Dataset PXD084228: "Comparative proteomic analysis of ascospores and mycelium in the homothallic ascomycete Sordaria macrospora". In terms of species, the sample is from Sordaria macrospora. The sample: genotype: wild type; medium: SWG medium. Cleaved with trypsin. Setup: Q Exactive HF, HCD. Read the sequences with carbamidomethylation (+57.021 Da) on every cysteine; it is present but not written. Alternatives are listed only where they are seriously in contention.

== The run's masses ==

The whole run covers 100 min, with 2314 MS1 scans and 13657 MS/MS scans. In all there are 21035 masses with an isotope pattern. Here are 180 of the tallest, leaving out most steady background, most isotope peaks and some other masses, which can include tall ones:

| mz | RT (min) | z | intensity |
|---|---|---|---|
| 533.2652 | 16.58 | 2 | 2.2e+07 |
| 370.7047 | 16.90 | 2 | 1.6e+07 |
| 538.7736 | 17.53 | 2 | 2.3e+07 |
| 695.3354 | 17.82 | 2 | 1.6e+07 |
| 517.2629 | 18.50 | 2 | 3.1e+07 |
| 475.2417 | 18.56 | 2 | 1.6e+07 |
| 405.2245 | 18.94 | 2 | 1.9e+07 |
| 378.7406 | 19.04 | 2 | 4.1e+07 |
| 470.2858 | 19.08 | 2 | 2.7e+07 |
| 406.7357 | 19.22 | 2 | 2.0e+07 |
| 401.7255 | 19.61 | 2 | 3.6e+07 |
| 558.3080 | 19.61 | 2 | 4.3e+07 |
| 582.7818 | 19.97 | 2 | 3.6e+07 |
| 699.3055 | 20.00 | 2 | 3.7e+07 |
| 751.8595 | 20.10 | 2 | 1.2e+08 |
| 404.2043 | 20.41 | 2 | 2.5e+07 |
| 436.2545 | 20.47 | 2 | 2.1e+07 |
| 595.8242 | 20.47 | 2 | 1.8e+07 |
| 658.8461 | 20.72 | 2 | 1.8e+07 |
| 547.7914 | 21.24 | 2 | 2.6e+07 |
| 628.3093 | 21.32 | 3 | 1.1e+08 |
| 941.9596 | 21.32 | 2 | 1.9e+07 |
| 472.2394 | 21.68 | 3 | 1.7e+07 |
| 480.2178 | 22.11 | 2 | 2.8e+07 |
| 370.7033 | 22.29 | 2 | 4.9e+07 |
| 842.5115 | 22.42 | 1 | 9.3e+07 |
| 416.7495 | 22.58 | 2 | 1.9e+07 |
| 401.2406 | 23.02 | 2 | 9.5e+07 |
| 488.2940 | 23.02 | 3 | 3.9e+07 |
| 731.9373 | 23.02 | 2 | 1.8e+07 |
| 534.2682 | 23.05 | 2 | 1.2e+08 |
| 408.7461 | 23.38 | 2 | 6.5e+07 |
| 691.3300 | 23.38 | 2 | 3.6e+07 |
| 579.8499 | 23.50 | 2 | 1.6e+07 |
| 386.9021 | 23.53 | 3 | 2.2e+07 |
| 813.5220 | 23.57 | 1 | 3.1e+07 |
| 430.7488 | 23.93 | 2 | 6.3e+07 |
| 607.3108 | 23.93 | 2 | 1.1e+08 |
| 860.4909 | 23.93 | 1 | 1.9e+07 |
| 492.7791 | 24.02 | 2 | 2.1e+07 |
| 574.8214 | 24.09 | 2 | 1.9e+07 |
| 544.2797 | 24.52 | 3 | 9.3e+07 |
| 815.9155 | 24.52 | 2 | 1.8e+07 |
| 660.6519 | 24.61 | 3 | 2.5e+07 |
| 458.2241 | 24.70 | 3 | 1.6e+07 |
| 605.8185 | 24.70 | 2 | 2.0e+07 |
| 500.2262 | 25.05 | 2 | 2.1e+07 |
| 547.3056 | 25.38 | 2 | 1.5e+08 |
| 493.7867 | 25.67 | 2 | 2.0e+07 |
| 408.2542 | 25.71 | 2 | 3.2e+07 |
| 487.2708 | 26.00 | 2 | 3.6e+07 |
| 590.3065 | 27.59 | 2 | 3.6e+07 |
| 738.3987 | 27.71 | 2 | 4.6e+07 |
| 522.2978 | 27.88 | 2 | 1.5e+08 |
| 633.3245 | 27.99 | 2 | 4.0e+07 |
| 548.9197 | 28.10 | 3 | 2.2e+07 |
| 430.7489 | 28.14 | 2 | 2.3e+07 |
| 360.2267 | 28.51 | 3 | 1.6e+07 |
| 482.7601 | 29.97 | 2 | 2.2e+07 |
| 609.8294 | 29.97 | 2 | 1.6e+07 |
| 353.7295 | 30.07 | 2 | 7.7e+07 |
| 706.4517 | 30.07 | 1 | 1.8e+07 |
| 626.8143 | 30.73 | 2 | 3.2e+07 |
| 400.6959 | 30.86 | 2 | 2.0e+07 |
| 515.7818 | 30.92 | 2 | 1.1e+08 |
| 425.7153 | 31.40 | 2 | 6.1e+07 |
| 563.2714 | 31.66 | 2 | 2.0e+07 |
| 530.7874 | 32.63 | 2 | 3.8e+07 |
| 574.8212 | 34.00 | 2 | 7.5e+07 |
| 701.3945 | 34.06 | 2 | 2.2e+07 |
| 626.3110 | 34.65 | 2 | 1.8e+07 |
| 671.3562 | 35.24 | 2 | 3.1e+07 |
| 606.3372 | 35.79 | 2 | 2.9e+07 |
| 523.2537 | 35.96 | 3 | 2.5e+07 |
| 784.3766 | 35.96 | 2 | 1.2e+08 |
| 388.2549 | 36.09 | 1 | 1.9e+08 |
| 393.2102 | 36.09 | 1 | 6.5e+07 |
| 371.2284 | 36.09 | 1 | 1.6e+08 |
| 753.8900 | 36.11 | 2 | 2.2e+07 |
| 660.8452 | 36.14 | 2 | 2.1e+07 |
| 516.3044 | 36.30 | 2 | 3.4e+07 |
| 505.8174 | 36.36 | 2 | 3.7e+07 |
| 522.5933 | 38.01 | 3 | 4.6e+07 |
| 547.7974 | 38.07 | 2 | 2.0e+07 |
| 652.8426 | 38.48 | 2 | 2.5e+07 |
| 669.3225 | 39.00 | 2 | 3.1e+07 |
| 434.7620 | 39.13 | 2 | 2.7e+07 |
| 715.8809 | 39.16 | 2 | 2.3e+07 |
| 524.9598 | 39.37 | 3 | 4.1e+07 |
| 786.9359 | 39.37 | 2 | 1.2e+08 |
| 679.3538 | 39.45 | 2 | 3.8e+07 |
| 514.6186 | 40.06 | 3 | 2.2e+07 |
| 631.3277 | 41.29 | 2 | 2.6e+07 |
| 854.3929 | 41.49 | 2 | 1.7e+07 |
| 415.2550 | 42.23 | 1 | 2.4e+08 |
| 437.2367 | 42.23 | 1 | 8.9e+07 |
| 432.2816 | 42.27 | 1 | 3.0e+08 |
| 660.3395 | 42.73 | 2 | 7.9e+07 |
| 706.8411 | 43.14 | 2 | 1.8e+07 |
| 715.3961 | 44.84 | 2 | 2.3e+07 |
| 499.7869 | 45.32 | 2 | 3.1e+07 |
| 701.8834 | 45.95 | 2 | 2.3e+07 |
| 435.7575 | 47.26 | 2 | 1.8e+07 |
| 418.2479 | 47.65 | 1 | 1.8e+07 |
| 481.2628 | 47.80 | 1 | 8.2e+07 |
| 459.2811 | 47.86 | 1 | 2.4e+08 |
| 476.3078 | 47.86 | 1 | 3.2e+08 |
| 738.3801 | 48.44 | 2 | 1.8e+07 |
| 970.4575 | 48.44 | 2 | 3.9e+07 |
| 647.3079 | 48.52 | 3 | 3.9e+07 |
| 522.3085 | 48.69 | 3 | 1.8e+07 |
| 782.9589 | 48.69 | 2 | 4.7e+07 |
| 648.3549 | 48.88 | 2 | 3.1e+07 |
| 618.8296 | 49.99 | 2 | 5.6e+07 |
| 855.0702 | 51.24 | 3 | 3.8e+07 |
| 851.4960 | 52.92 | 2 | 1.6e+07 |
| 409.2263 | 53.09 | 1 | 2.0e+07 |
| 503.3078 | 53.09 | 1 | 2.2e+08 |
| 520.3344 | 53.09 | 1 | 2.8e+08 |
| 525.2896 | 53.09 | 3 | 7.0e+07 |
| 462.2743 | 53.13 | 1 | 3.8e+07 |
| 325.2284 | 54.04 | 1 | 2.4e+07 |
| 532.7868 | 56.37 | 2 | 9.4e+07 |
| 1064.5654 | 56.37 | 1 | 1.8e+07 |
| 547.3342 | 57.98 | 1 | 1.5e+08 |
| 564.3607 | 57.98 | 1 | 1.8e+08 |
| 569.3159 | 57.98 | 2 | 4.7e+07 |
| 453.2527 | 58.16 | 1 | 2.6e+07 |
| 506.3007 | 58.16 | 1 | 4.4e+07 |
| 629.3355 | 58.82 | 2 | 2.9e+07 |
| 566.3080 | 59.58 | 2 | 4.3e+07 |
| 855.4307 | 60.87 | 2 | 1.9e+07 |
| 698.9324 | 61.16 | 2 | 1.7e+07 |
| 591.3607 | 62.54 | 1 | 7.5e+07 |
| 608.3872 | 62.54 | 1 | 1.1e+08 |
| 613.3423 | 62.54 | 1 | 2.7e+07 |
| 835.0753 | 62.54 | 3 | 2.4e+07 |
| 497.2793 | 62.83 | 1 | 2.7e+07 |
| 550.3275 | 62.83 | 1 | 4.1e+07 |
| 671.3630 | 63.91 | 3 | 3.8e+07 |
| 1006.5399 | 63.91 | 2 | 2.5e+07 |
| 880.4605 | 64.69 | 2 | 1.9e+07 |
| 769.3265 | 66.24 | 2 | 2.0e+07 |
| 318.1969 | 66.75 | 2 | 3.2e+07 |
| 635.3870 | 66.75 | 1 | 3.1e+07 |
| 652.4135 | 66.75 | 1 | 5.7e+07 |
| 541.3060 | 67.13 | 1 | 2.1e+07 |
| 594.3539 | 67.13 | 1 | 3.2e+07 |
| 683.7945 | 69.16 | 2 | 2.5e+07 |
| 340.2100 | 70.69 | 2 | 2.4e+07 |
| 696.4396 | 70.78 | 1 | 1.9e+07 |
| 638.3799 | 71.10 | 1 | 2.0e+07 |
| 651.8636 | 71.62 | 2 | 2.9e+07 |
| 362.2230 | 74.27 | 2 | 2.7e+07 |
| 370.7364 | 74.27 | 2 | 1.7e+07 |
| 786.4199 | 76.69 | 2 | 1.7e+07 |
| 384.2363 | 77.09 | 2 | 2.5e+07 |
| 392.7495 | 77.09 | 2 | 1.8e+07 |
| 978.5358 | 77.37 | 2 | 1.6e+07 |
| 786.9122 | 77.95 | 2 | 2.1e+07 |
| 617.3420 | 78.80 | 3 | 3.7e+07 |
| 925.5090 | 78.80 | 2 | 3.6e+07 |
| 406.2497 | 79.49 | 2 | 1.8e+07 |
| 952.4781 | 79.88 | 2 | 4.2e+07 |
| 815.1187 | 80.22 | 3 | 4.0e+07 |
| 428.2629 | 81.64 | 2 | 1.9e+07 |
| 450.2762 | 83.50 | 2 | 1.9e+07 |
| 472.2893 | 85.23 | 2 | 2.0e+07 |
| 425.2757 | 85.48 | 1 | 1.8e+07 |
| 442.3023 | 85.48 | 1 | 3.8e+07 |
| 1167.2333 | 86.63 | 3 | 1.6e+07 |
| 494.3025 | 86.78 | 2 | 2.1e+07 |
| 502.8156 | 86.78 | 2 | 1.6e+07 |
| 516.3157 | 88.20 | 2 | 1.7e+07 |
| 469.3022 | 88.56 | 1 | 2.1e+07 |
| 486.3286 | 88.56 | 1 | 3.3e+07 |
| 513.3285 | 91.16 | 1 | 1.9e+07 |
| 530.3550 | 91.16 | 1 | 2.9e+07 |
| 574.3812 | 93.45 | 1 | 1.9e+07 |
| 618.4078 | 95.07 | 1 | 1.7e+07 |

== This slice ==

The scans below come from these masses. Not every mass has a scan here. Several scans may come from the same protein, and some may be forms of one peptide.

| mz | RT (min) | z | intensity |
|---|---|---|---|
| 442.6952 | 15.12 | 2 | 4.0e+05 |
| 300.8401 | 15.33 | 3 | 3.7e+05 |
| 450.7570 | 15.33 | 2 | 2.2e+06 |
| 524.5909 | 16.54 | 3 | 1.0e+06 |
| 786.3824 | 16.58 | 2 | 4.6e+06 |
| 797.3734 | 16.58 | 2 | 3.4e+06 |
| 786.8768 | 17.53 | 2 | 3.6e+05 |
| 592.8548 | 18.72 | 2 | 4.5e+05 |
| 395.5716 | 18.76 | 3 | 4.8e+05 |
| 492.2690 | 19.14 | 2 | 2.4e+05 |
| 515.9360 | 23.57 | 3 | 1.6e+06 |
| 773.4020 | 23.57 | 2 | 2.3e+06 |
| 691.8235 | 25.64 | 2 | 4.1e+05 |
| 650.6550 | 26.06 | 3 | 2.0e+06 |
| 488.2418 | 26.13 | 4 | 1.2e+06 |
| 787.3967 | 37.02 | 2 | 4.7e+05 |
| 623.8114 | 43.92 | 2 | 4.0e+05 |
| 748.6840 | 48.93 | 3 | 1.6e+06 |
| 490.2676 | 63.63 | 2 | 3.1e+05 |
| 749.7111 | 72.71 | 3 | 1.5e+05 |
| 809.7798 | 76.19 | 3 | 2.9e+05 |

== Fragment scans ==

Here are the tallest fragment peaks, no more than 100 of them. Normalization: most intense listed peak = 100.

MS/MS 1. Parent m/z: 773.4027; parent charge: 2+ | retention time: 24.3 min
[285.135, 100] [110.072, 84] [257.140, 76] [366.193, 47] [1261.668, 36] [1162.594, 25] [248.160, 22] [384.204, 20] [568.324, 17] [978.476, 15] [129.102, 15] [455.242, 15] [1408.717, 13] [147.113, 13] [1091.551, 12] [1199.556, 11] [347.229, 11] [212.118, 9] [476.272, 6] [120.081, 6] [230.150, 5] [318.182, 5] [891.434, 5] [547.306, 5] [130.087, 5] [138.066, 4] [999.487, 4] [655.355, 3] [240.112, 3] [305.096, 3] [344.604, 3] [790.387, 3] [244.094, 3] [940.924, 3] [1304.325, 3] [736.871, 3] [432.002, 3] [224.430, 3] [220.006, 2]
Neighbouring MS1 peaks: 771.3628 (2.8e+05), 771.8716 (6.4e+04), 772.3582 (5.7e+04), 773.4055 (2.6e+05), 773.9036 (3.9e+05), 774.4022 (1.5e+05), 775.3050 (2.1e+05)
Putative peptide: HFVALSTNEAEVTK
ID confidence: 99%
From: Glucose-6-phosphate isomerase (SMACR_00816, A0A8S9A3C7)
Fragment annotation: {"b2": 285.135, "imm(H)": 110.072, "a2": 257.140, "b3-H2O": 366.193, "y12": 1261.668, "y11": 1162.594, "y2": 248.160, "b3": 384.204, "b5": 568.324, "y9": 978.476, "y1-H2O": 129.102, "b4": 455.242, "y13": 1408.717, "y1": 147.113, "y10": 1091.551, "b11": 1199.556, "y3": 347.229, "y4": 476.272, "imm(F)": 120.081, "y2-H2O": 230.150, "internal FVA": 318.182, "y8": 891.434, "y5": 547.306, "y1-NH3": 130.087, "b9": 999.487, "b6": 655.355, "y7": 790.387, "internal NE": 244.094}

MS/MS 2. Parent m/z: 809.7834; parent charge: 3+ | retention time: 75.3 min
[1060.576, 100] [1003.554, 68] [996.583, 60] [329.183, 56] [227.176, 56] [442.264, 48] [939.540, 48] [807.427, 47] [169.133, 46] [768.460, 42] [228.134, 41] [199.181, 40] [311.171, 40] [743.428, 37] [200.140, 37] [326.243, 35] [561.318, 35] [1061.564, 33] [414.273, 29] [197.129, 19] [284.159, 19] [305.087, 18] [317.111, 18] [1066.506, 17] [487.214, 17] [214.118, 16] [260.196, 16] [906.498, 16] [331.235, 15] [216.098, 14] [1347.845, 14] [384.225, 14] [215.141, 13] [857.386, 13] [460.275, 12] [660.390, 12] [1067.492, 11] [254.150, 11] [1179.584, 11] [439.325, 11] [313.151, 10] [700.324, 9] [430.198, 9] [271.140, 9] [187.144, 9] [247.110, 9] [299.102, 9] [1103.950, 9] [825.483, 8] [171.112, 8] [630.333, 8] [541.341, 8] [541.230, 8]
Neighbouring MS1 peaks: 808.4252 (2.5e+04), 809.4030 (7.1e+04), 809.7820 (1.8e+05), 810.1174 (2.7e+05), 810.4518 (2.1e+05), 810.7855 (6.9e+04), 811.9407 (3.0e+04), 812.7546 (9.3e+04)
Putative peptide: LTNIINVGIGGSDLGPVM[Oxidation]VTEALK
ID confidence: 99%
From: Glucose-6-phosphate isomerase (SMACR_00816, A0A8S9A3C7)
Fragment annotation: {"y10": 1060.576, "y9": 1003.554, "b3": 329.183, "internal II": 227.176, "b4": 442.264, "y7": 807.427, "b7": 768.460, "internal NI": 228.134, "internal II-CO": 199.181, "b3-H2O": 311.171, "y7-CH4SO": 743.428, "internal NI-CO": 200.140, "y5": 561.318, "a4": 414.273, "b2-H2O": 197.129, "internal GGSD": 317.111, "internal NV": 214.118, "y2": 260.196, "y8": 906.498, "y3": 331.235, "internal TN": 216.098, "internal INVG": 384.225, "b2": 215.141, "y4": 460.275, "y6": 660.390, "internal GPV": 254.150, "internal NVG": 271.140, "a2": 187.144, "internal VM[Oxidation]": 247.110, "b8": 825.483, "internal GI": 171.112}

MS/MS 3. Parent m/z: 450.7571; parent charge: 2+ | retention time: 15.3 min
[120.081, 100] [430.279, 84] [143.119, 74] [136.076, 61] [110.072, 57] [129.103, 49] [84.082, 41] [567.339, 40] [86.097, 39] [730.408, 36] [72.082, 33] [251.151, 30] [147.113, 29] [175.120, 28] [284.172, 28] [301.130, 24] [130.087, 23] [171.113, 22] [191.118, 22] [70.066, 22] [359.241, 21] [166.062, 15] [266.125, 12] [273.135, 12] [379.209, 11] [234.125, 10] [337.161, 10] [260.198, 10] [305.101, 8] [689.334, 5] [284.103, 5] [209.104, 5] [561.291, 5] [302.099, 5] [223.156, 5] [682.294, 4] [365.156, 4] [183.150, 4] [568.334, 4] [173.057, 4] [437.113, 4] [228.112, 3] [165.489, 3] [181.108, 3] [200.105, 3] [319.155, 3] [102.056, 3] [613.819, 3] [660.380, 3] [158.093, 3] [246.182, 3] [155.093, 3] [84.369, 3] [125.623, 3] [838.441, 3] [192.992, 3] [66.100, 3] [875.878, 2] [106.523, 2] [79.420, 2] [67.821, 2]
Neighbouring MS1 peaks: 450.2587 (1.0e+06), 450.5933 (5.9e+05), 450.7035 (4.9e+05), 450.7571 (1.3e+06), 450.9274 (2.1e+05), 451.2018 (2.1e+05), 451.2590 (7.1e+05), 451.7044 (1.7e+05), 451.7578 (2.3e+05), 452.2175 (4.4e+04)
Putative peptide: AVYHAALR
ID confidence: 98%
From: Glucose-6-phosphate isomerase (SMACR_00816, A0A8S9A3C7)
Fragment annotation: {"y4": 430.279, "a2": 143.119, "imm(Y)": 136.076, "imm(H)": 110.072, "y5": 567.339, "imm(L/I)": 86.097, "y6": 730.408, "imm(V)": 72.082, "y1": 175.120, "y5++": 284.172, "internal YH": 301.130, "b2": 171.113, "y3": 359.241, "internal YH-CO": 273.135, "internal HA": 209.104, "internal HA-CO": 181.108, "y1-NH3": 158.093}

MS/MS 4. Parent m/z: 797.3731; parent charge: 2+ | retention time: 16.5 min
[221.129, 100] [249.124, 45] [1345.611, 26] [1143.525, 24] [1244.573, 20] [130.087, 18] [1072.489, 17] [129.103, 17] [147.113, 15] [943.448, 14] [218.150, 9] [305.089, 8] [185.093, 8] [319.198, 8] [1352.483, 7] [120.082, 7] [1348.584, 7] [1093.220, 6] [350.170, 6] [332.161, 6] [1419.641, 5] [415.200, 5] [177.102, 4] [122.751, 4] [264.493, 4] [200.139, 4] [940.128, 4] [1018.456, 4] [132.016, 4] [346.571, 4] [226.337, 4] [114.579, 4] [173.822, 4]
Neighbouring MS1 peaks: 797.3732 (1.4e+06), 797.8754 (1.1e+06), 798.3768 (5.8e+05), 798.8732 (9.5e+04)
Putative peptide: TFTTAETTTNANTAK with a sodium ion in place of a proton (+21.982 Da); the site is not settled
ID confidence: 90%
From: Glucose-6-phosphate isomerase (SMACR_00816, A0A8S9A3C7)
Fragment annotation: {"a2": 221.129, "b2": 249.124, "y13": 1345.611, "y11": 1143.525, "y12": 1244.573, "y1-NH3": 130.087, "y10": 1072.489, "y1-H2O": 129.103, "y1": 147.113, "y2": 218.150, "y3": 319.198, "imm(F)": 120.082, "b3": 350.170, "b3-H2O": 332.161, "y2-H2O": 200.139}

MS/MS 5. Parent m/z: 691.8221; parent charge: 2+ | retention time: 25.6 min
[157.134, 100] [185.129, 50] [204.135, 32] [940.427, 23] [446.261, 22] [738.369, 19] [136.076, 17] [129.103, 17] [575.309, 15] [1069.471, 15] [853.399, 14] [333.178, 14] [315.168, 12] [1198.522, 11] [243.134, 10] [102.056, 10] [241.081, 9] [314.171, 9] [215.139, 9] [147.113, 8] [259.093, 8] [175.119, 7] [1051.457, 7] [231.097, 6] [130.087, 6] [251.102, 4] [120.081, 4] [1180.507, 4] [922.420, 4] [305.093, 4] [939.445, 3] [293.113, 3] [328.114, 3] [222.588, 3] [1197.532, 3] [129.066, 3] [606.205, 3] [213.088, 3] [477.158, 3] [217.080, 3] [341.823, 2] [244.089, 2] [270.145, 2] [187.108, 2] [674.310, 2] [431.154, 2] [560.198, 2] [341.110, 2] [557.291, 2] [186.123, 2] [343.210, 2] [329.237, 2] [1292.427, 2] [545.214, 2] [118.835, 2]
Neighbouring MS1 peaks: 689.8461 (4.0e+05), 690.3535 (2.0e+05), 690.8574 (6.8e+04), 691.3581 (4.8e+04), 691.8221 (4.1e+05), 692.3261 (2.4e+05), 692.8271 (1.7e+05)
Putative peptide: no peptide assigned

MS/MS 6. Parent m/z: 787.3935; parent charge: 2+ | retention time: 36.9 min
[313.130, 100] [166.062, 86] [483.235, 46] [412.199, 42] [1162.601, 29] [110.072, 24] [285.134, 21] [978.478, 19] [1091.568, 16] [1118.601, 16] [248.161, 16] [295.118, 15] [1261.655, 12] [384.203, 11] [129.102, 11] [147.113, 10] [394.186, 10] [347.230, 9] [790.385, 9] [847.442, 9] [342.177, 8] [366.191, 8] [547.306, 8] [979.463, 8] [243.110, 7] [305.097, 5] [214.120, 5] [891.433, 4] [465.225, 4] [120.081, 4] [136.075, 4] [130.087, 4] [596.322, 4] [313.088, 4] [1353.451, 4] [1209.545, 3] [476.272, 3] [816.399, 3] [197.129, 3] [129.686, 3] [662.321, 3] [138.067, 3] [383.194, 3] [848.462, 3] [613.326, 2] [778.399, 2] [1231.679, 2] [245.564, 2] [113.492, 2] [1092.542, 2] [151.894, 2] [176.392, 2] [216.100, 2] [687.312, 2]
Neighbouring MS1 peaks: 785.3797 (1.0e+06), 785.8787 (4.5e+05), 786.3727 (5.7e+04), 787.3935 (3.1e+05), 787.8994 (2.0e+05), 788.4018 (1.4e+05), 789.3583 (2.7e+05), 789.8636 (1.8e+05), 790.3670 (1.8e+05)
Compared with scan 1, this peptide measures about 27.98 Da heavier. Recurring here: that scan's y4, y5, y7, y8, y9, y10, y11 and y12. Moved by the same mass: scan 1's b4 to 483.235.
Putative peptide: [Formyl]-HFVALSTNEAEVTK
ID confidence: 90%
From: Glucose-6-phosphate isomerase (SMACR_00816, A0A8S9A3C7)
Fragment annotation: {"b2": 313.130, "b1": 166.062, "b4": 483.235, "b3": 412.199, "y11": 1162.601, "imm(H)": 110.072, "a2": 285.134, "y9": 978.478, "y10": 1091.568, "y2": 248.161, "b2-H2O": 295.118, "y12": 1261.655, "a3": 384.203, "y1-H2O": 129.102, "y1": 147.113, "b3-H2O": 394.186, "y3": 347.230, "y7": 790.385, "y5": 547.306, "y8": 891.433, "b4-H2O": 465.225, "imm(F)": 120.081, "y1-NH3": 130.087, "b5": 596.322, "b11-H2O": 1209.545, "y4": 476.272, "a1": 138.067, "p-H2O++": 778.399, "internal TN": 216.100}

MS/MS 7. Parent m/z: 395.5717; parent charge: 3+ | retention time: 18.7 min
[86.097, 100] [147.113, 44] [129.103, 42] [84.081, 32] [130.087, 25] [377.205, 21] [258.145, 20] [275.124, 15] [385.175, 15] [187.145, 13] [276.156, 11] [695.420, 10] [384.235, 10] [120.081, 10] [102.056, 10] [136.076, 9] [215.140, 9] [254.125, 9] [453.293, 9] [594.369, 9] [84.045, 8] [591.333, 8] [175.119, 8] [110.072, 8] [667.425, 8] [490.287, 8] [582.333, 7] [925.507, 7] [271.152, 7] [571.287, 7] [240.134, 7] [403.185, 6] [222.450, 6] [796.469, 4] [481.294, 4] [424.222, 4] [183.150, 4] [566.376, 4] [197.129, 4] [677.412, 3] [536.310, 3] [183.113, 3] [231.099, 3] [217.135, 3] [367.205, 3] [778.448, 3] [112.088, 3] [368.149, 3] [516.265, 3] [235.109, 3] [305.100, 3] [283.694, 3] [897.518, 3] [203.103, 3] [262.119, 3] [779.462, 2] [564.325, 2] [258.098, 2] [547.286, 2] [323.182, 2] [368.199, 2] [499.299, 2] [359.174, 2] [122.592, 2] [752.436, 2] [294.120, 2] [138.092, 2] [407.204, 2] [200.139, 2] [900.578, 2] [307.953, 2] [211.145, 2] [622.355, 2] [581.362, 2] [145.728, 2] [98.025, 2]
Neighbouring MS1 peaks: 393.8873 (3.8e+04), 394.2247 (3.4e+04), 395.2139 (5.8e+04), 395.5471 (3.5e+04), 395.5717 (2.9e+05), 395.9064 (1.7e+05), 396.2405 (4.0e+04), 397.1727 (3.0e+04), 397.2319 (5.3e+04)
Putative peptide: LNRPLTLTEK
ID confidence: 99%
From: Aconitate hydratase, mitochondrial (SMACR_03518, A0A8S9A201)
Fragment annotation: {"imm(L/I)": 86.097, "y1": 147.113, "y1-H2O": 129.103, "imm(K-NH3)": 84.081, "y1-NH3": 130.087, "y3": 377.205, "y2-H2O": 258.145, "internal LT-CO": 187.145, "y2": 276.156, "b6": 695.420, "b3": 384.235, "imm(E)": 102.056, "internal LT": 215.140, "a4": 453.293, "b5": 594.369, "imm(E-H2O)": 84.045, "y5": 591.333, "a6": 667.425, "y4": 490.287, "internal NR": 271.152, "b4": 481.294, "internal PL-CO": 183.150, "a5": 566.376, "internal LT-H2O": 197.129, "b6-H2O": 677.412, "y9++": 536.310, "internal TE": 231.099, "b3-NH3": 367.205, "imm(R-NH3)": 112.088, "internal TE-CO": 203.103, "a2": 200.139, "internal PL": 211.145}

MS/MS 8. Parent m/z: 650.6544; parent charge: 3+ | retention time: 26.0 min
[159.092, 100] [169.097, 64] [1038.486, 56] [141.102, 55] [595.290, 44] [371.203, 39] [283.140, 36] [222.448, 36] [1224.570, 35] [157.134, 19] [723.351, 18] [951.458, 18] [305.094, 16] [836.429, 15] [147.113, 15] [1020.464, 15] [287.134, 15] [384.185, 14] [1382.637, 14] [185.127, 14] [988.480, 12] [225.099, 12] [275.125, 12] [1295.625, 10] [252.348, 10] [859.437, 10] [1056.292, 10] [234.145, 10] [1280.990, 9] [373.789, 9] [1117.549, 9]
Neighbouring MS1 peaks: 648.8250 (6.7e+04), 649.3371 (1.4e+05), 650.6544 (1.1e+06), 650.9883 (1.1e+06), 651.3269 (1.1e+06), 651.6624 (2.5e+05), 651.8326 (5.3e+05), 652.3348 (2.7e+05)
Putative peptide: APANTLSAWSDLQSHHSK
ID confidence: 99%
From: Glucose-6-phosphate isomerase (SMACR_00816, A0A8S9A3C7)
Fragment annotation: {"imm(W)": 159.092, "b2": 169.097, "y9": 1038.486, "a2": 141.102, "y5": 595.290, "y3": 371.203, "internal PAN": 283.140, "y10": 1224.570, "y6": 723.351, "y8": 951.458, "y7": 836.429, "y1": 147.113, "internal ANT": 287.134, "internal PANT": 384.185, "y12": 1382.637, "internal SH": 225.099, "internal HH": 275.125, "y11": 1295.625, "y2": 234.145}

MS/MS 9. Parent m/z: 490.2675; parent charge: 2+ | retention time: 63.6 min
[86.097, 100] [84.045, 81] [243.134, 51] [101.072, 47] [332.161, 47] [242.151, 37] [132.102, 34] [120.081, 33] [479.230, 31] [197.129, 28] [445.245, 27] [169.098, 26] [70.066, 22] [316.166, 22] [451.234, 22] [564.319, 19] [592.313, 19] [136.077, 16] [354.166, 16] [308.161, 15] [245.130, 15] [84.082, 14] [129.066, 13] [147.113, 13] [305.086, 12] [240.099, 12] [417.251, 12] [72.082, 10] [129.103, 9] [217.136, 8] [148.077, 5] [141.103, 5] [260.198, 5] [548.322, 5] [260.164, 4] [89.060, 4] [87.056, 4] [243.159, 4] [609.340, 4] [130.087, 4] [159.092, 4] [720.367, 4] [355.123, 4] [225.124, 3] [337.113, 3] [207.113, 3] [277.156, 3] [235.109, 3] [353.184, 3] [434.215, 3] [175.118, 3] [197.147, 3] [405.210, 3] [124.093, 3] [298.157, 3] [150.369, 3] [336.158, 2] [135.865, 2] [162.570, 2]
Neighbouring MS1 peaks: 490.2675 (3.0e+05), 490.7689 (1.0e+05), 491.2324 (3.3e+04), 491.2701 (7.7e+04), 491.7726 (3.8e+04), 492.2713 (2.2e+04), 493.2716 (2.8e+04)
Putative peptide: FPAYLQQL
ID confidence: 99%
From: Glucose-6-phosphate isomerase (SMACR_00816, A0A8S9A3C7)
Fragment annotation: {"imm(L/I)": 86.097, "imm(Q-NH3)": 84.045, "y2-NH3": 243.134, "imm(Q)": 101.072, "internal PAY": 332.161, "y2-H2O": 242.151, "y1": 132.102, "imm(F)": 120.081, "b4": 479.230, "internal PAYL": 445.245, "imm(P)": 70.066, "b3": 316.166, "a4": 451.234, "a5": 564.319, "b5": 592.313, "imm(Y)": 136.077, "b2": 245.130, "a2": 217.136, "y2": 260.164, "b6": 720.367, "b3-H2O": 298.157}

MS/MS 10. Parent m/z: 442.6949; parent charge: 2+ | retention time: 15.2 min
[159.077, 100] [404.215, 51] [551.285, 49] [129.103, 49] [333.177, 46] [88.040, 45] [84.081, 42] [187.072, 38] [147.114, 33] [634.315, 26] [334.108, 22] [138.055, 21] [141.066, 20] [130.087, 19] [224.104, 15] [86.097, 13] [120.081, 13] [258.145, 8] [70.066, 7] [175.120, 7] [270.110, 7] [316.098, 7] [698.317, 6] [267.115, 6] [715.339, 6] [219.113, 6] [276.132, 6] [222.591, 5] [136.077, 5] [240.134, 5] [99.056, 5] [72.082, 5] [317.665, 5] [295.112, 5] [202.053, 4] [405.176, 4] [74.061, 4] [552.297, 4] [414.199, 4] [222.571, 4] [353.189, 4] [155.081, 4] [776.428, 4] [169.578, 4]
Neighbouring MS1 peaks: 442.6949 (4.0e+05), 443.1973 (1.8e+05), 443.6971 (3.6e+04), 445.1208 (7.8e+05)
Putative peptide: DAM[Oxidation]FAGEK
ID confidence: 99%
From: Glucose-6-phosphate isomerase (SMACR_00816, A0A8S9A3C7)
Fragment annotation: {"a2": 159.077, "y4": 404.215, "y5": 551.285, "y1-H2O": 129.103, "y3": 333.177, "a1": 88.040, "imm(K-NH3)": 84.081, "b2": 187.072, "y1": 147.114, "b3": 334.108, "y1-NH3": 130.087, "imm(F)": 120.081, "y2-H2O": 258.145, "b3-CH4SO": 270.110, "b3-H2O": 316.098, "y6": 698.317, "internal M[Oxidation]F-CO": 267.115, "internal FA": 219.113, "internal M[Oxidation]F": 295.112, "internal FAGE": 405.176}

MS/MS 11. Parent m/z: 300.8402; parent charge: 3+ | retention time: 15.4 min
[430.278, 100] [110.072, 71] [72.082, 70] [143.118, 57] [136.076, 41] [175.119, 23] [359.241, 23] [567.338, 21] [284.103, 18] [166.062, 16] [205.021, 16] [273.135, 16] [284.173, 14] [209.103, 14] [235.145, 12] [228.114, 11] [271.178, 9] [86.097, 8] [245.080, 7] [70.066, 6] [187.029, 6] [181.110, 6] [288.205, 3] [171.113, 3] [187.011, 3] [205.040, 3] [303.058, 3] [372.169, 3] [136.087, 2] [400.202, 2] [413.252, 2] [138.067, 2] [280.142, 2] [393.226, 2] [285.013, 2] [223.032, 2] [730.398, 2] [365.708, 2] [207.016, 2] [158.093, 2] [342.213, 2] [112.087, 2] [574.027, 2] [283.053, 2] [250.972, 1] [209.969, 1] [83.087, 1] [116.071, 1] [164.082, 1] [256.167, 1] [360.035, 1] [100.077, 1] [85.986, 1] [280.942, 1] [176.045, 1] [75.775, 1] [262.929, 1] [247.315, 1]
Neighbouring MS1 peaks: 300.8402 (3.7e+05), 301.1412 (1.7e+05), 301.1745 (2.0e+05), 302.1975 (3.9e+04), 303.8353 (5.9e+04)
Same neutral mass as scan 3, at another charge and at about the same time. The peaks in common include that scan's b2, y1, y3, y4, y5, y5++ and y6.
Putative peptide: AVYHAALR
ID confidence: 99%
From: Glucose-6-phosphate isomerase (SMACR_00816, A0A8S9A3C7)
Fragment annotation: {"y4": 430.278, "imm(H)": 110.072, "imm(V)": 72.082, "a2": 143.118, "imm(Y)": 136.076, "y1": 175.119, "y3": 359.241, "y5": 567.338, "y5++": 284.173, "internal HA": 209.103, "y2-NH3": 271.178, "imm(L/I)": 86.097, "internal HA-CO": 181.110, "y2": 288.205, "b2": 171.113, "internal YHA": 372.169, "internal VYH": 400.202, "y4-NH3": 413.252, "internal HAA": 280.142, "internal HAAL": 393.226, "y6": 730.398, "y6++": 365.708, "y1-NH3": 158.093, "y3-NH3": 342.213, "imm(R-NH3)": 112.087, "internal AAL": 256.167}

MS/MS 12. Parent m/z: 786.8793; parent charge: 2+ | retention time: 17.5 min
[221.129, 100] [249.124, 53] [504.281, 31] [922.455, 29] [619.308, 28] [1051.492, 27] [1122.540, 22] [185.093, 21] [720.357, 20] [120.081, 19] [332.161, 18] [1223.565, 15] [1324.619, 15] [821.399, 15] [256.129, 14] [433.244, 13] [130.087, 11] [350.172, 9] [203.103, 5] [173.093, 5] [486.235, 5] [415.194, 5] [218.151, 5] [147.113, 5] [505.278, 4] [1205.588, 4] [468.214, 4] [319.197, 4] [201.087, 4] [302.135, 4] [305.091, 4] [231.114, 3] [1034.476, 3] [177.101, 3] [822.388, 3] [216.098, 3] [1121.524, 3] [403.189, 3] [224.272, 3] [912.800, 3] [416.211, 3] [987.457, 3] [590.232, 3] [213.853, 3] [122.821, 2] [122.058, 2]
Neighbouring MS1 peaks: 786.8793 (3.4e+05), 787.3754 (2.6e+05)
Relative to scan 4, this peptide measures about 20.99 Da lighter. The peaks in common include scan 4's b2, b3, y1, y2 and y3. Shifted by that mass: that scan's y10 to 1051.492, y11 to 1122.540, y12 to 1223.565, y13 to 1324.619.
Putative peptide: TFTTAETTTN[Deamidated]ANTAK
ID confidence: 98%
From: Glucose-6-phosphate isomerase (SMACR_00816, A0A8S9A3C7)
Fragment annotation: {"a2": 221.129, "b2": 249.124, "y5": 504.281, "y9": 922.455, "y6": 619.308, "y10": 1051.492, "y11": 1122.540, "internal TT-H2O": 185.093, "y7": 720.357, "imm(F)": 120.081, "b3-H2O": 332.161, "y12": 1223.565, "y13": 1324.619, "y8": 821.399, "y4": 433.244, "y1-NH3": 130.087, "b3": 350.172, "internal TT": 203.103, "internal TA": 173.093, "y2": 218.151, "y1": 147.113, "y12-H2O": 1205.588, "y3": 319.197, "internal AE": 201.087, "internal TAE": 302.135, "b2-H2O": 231.114, "y10-NH3": 1034.476, "internal NT": 216.098, "y4-NH3": 416.211}

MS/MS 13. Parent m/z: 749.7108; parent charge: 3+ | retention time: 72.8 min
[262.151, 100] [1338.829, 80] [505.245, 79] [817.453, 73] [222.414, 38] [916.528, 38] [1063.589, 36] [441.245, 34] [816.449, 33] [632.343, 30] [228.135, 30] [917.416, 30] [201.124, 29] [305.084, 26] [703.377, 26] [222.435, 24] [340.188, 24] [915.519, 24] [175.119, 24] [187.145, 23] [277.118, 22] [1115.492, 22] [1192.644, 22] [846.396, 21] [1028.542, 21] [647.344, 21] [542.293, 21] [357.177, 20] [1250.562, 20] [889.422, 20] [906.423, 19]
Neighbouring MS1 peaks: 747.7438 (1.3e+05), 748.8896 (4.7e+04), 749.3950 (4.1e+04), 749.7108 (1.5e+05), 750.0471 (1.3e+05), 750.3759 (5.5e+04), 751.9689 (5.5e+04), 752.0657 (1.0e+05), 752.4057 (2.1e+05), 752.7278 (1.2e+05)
Putative peptide: LENDLTHMTEFARQVISSR
ID confidence: 70%
From: Uncharacterized protein (SMACR_03286, A0A8S9A3Y9), if the peptide is right
Fragment annotation: {"y2": 262.151, "y8": 916.528, "y9": 1063.589, "y1": 175.119, "y10": 1192.644, "y11++": 647.344, "b3": 357.177}

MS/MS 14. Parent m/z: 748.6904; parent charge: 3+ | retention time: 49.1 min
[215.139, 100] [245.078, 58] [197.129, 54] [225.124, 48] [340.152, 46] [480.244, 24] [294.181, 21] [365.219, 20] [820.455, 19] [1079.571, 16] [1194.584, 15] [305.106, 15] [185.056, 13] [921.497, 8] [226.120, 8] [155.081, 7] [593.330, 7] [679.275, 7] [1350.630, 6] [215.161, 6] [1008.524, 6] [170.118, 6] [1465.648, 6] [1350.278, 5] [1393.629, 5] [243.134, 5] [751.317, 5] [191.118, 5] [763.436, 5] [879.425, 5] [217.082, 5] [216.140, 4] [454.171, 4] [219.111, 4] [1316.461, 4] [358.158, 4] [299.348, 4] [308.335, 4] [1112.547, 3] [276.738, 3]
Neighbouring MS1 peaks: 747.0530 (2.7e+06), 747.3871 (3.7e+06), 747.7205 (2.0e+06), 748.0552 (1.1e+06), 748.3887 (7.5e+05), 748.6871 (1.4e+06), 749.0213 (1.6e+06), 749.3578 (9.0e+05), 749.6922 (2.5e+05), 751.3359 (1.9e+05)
Putative peptide: EIDEPGAGSGHDASTGGLLDAFK
ID confidence: 99%
From: Glucose-6-phosphate isomerase (SMACR_00816, A0A8S9A3C7)
Fragment annotation: {"a2": 215.139, "internal DE": 245.078, "b2-H2O": 225.124, "b3-H2O": 340.152, "y4": 480.244, "y2": 294.181, "y3": 365.219, "y8": 820.455, "y11": 1079.571, "y12": 1194.584, "y9": 921.497, "internal PGA": 226.120, "internal PG": 155.081, "y5": 593.330, "y10": 1008.524, "b2": 243.134, "b8-H2O": 751.317, "internal AF-CO": 191.118, "y7": 763.436, "y19++": 879.425, "internal DE-CO": 217.082, "internal AF": 219.111, "b3": 358.158}

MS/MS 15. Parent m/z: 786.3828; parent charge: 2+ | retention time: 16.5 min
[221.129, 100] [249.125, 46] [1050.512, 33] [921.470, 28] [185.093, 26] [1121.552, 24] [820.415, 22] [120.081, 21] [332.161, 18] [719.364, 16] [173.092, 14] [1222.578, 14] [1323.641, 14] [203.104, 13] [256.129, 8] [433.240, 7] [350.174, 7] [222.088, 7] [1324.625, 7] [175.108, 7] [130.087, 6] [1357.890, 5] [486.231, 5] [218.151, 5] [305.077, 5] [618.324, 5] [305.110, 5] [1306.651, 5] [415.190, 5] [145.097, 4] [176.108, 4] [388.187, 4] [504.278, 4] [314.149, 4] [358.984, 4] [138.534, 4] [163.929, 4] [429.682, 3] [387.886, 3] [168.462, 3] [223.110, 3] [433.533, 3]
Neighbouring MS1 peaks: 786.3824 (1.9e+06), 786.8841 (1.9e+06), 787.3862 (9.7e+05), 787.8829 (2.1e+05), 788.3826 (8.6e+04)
Compared with scan 12, the neutral mass is about 0.99 Da lighter. Shared peaks include scan 12's b2, b3, y2, y4 and y5. Moved by the same mass: that scan's y6 to 618.324, y7 to 719.364, y8 to 820.415, y9 to 921.470, y10 to 1050.512.
Putative peptide: TFTTAETTTNANTAK
ID confidence: 99%
From: Glucose-6-phosphate isomerase (SMACR_00816, A0A8S9A3C7)
Fragment annotation: {"a2": 221.129, "b2": 249.125, "y10": 1050.512, "y9": 921.470, "internal TT-H2O": 185.093, "y11": 1121.552, "y8": 820.415, "imm(F)": 120.081, "b3-H2O": 332.161, "y7": 719.364, "internal TA": 173.092, "y12": 1222.578, "y13": 1323.641, "internal TT": 203.104, "y4": 433.240, "b3": 350.174, "internal TT-CO": 175.108, "y1-NH3": 130.087, "y2": 218.151, "y6": 618.324, "internal TA-CO": 145.097, "internal TTNA": 388.187, "y5": 504.278}

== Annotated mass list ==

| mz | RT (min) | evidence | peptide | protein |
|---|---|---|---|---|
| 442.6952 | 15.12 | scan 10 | DAM[Oxidation]FAGEK | Glucose-6-phosphate isomerase (A0A8S9A3C7) |
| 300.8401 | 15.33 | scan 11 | AVYHAALR | Glucose-6-phosphate isomerase (A0A8S9A3C7) |
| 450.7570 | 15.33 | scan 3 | AVYHAALR | Glucose-6-phosphate isomerase (A0A8S9A3C7) |
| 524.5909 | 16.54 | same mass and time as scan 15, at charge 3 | TFTTAETTTNANTAK | Glucose-6-phosphate isomerase (A0A8S9A3C7) |
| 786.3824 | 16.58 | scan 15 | TFTTAETTTNANTAK | Glucose-6-phosphate isomerase (A0A8S9A3C7) |
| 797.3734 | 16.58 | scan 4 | TFTTAETTTNANTAK with a sodium ion in place of a proton (+21.982 Da) (unlocalised) | Glucose-6-phosphate isomerase (A0A8S9A3C7) |
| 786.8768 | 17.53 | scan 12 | TFTTAETTTN[Deamidated]ANTAK | Glucose-6-phosphate isomerase (A0A8S9A3C7) |
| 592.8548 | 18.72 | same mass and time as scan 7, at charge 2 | LNRPLTLTEK | Aconitate hydratase, mitochondrial (A0A8S9A201) |
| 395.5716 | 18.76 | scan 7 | LNRPLTLTEK | Aconitate hydratase, mitochondrial (A0A8S9A201) |
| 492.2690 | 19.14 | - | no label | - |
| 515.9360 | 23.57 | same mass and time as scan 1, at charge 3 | HFVALSTNEAEVTK | Glucose-6-phosphate isomerase (A0A8S9A3C7) |
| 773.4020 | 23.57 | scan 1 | HFVALSTNEAEVTK | Glucose-6-phosphate isomerase (A0A8S9A3C7) |
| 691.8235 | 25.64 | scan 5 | no label | - |
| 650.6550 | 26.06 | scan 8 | APANTLSAWSDLQSHHSK | Glucose-6-phosphate isomerase (A0A8S9A3C7) |
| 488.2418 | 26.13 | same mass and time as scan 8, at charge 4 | APANTLSAWSDLQSHHSK | Glucose-6-phosphate isomerase (A0A8S9A3C7) |
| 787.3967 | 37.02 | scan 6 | [Formyl]-HFVALSTNEAEVTK | Glucose-6-phosphate isomerase (A0A8S9A3C7) |
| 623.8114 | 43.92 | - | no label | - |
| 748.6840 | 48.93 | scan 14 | EIDEPGAGSGHDASTGGLLDAFK | Glucose-6-phosphate isomerase (A0A8S9A3C7) |
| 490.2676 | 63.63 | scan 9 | FPAYLQQL | Glucose-6-phosphate isomerase (A0A8S9A3C7) |
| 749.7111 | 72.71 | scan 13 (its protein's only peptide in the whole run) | LENDLTHMTEFARQVISSR (uncertain) | Uncharacterized protein (A0A8S9A3Y9), if the peptide is right (rests on one peptide) |
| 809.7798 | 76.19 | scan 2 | LTNIINVGIGGSDLGPVM[Oxidation]VTEALK | Glucose-6-phosphate isomerase (A0A8S9A3C7) |

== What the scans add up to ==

- Scans 1, 2, 3, 4, 6, 8, 9, 10, 11, 12, 14 and 15: 8 peptides of Glucose-6-phosphate isomerase (SMACR_00816, A0A8S9A3C7). These scans cover residues 2-19, 91-98, 106-113, 161-184, 224-238, 254-267, 360-367 and 534-556 of its 561 residues.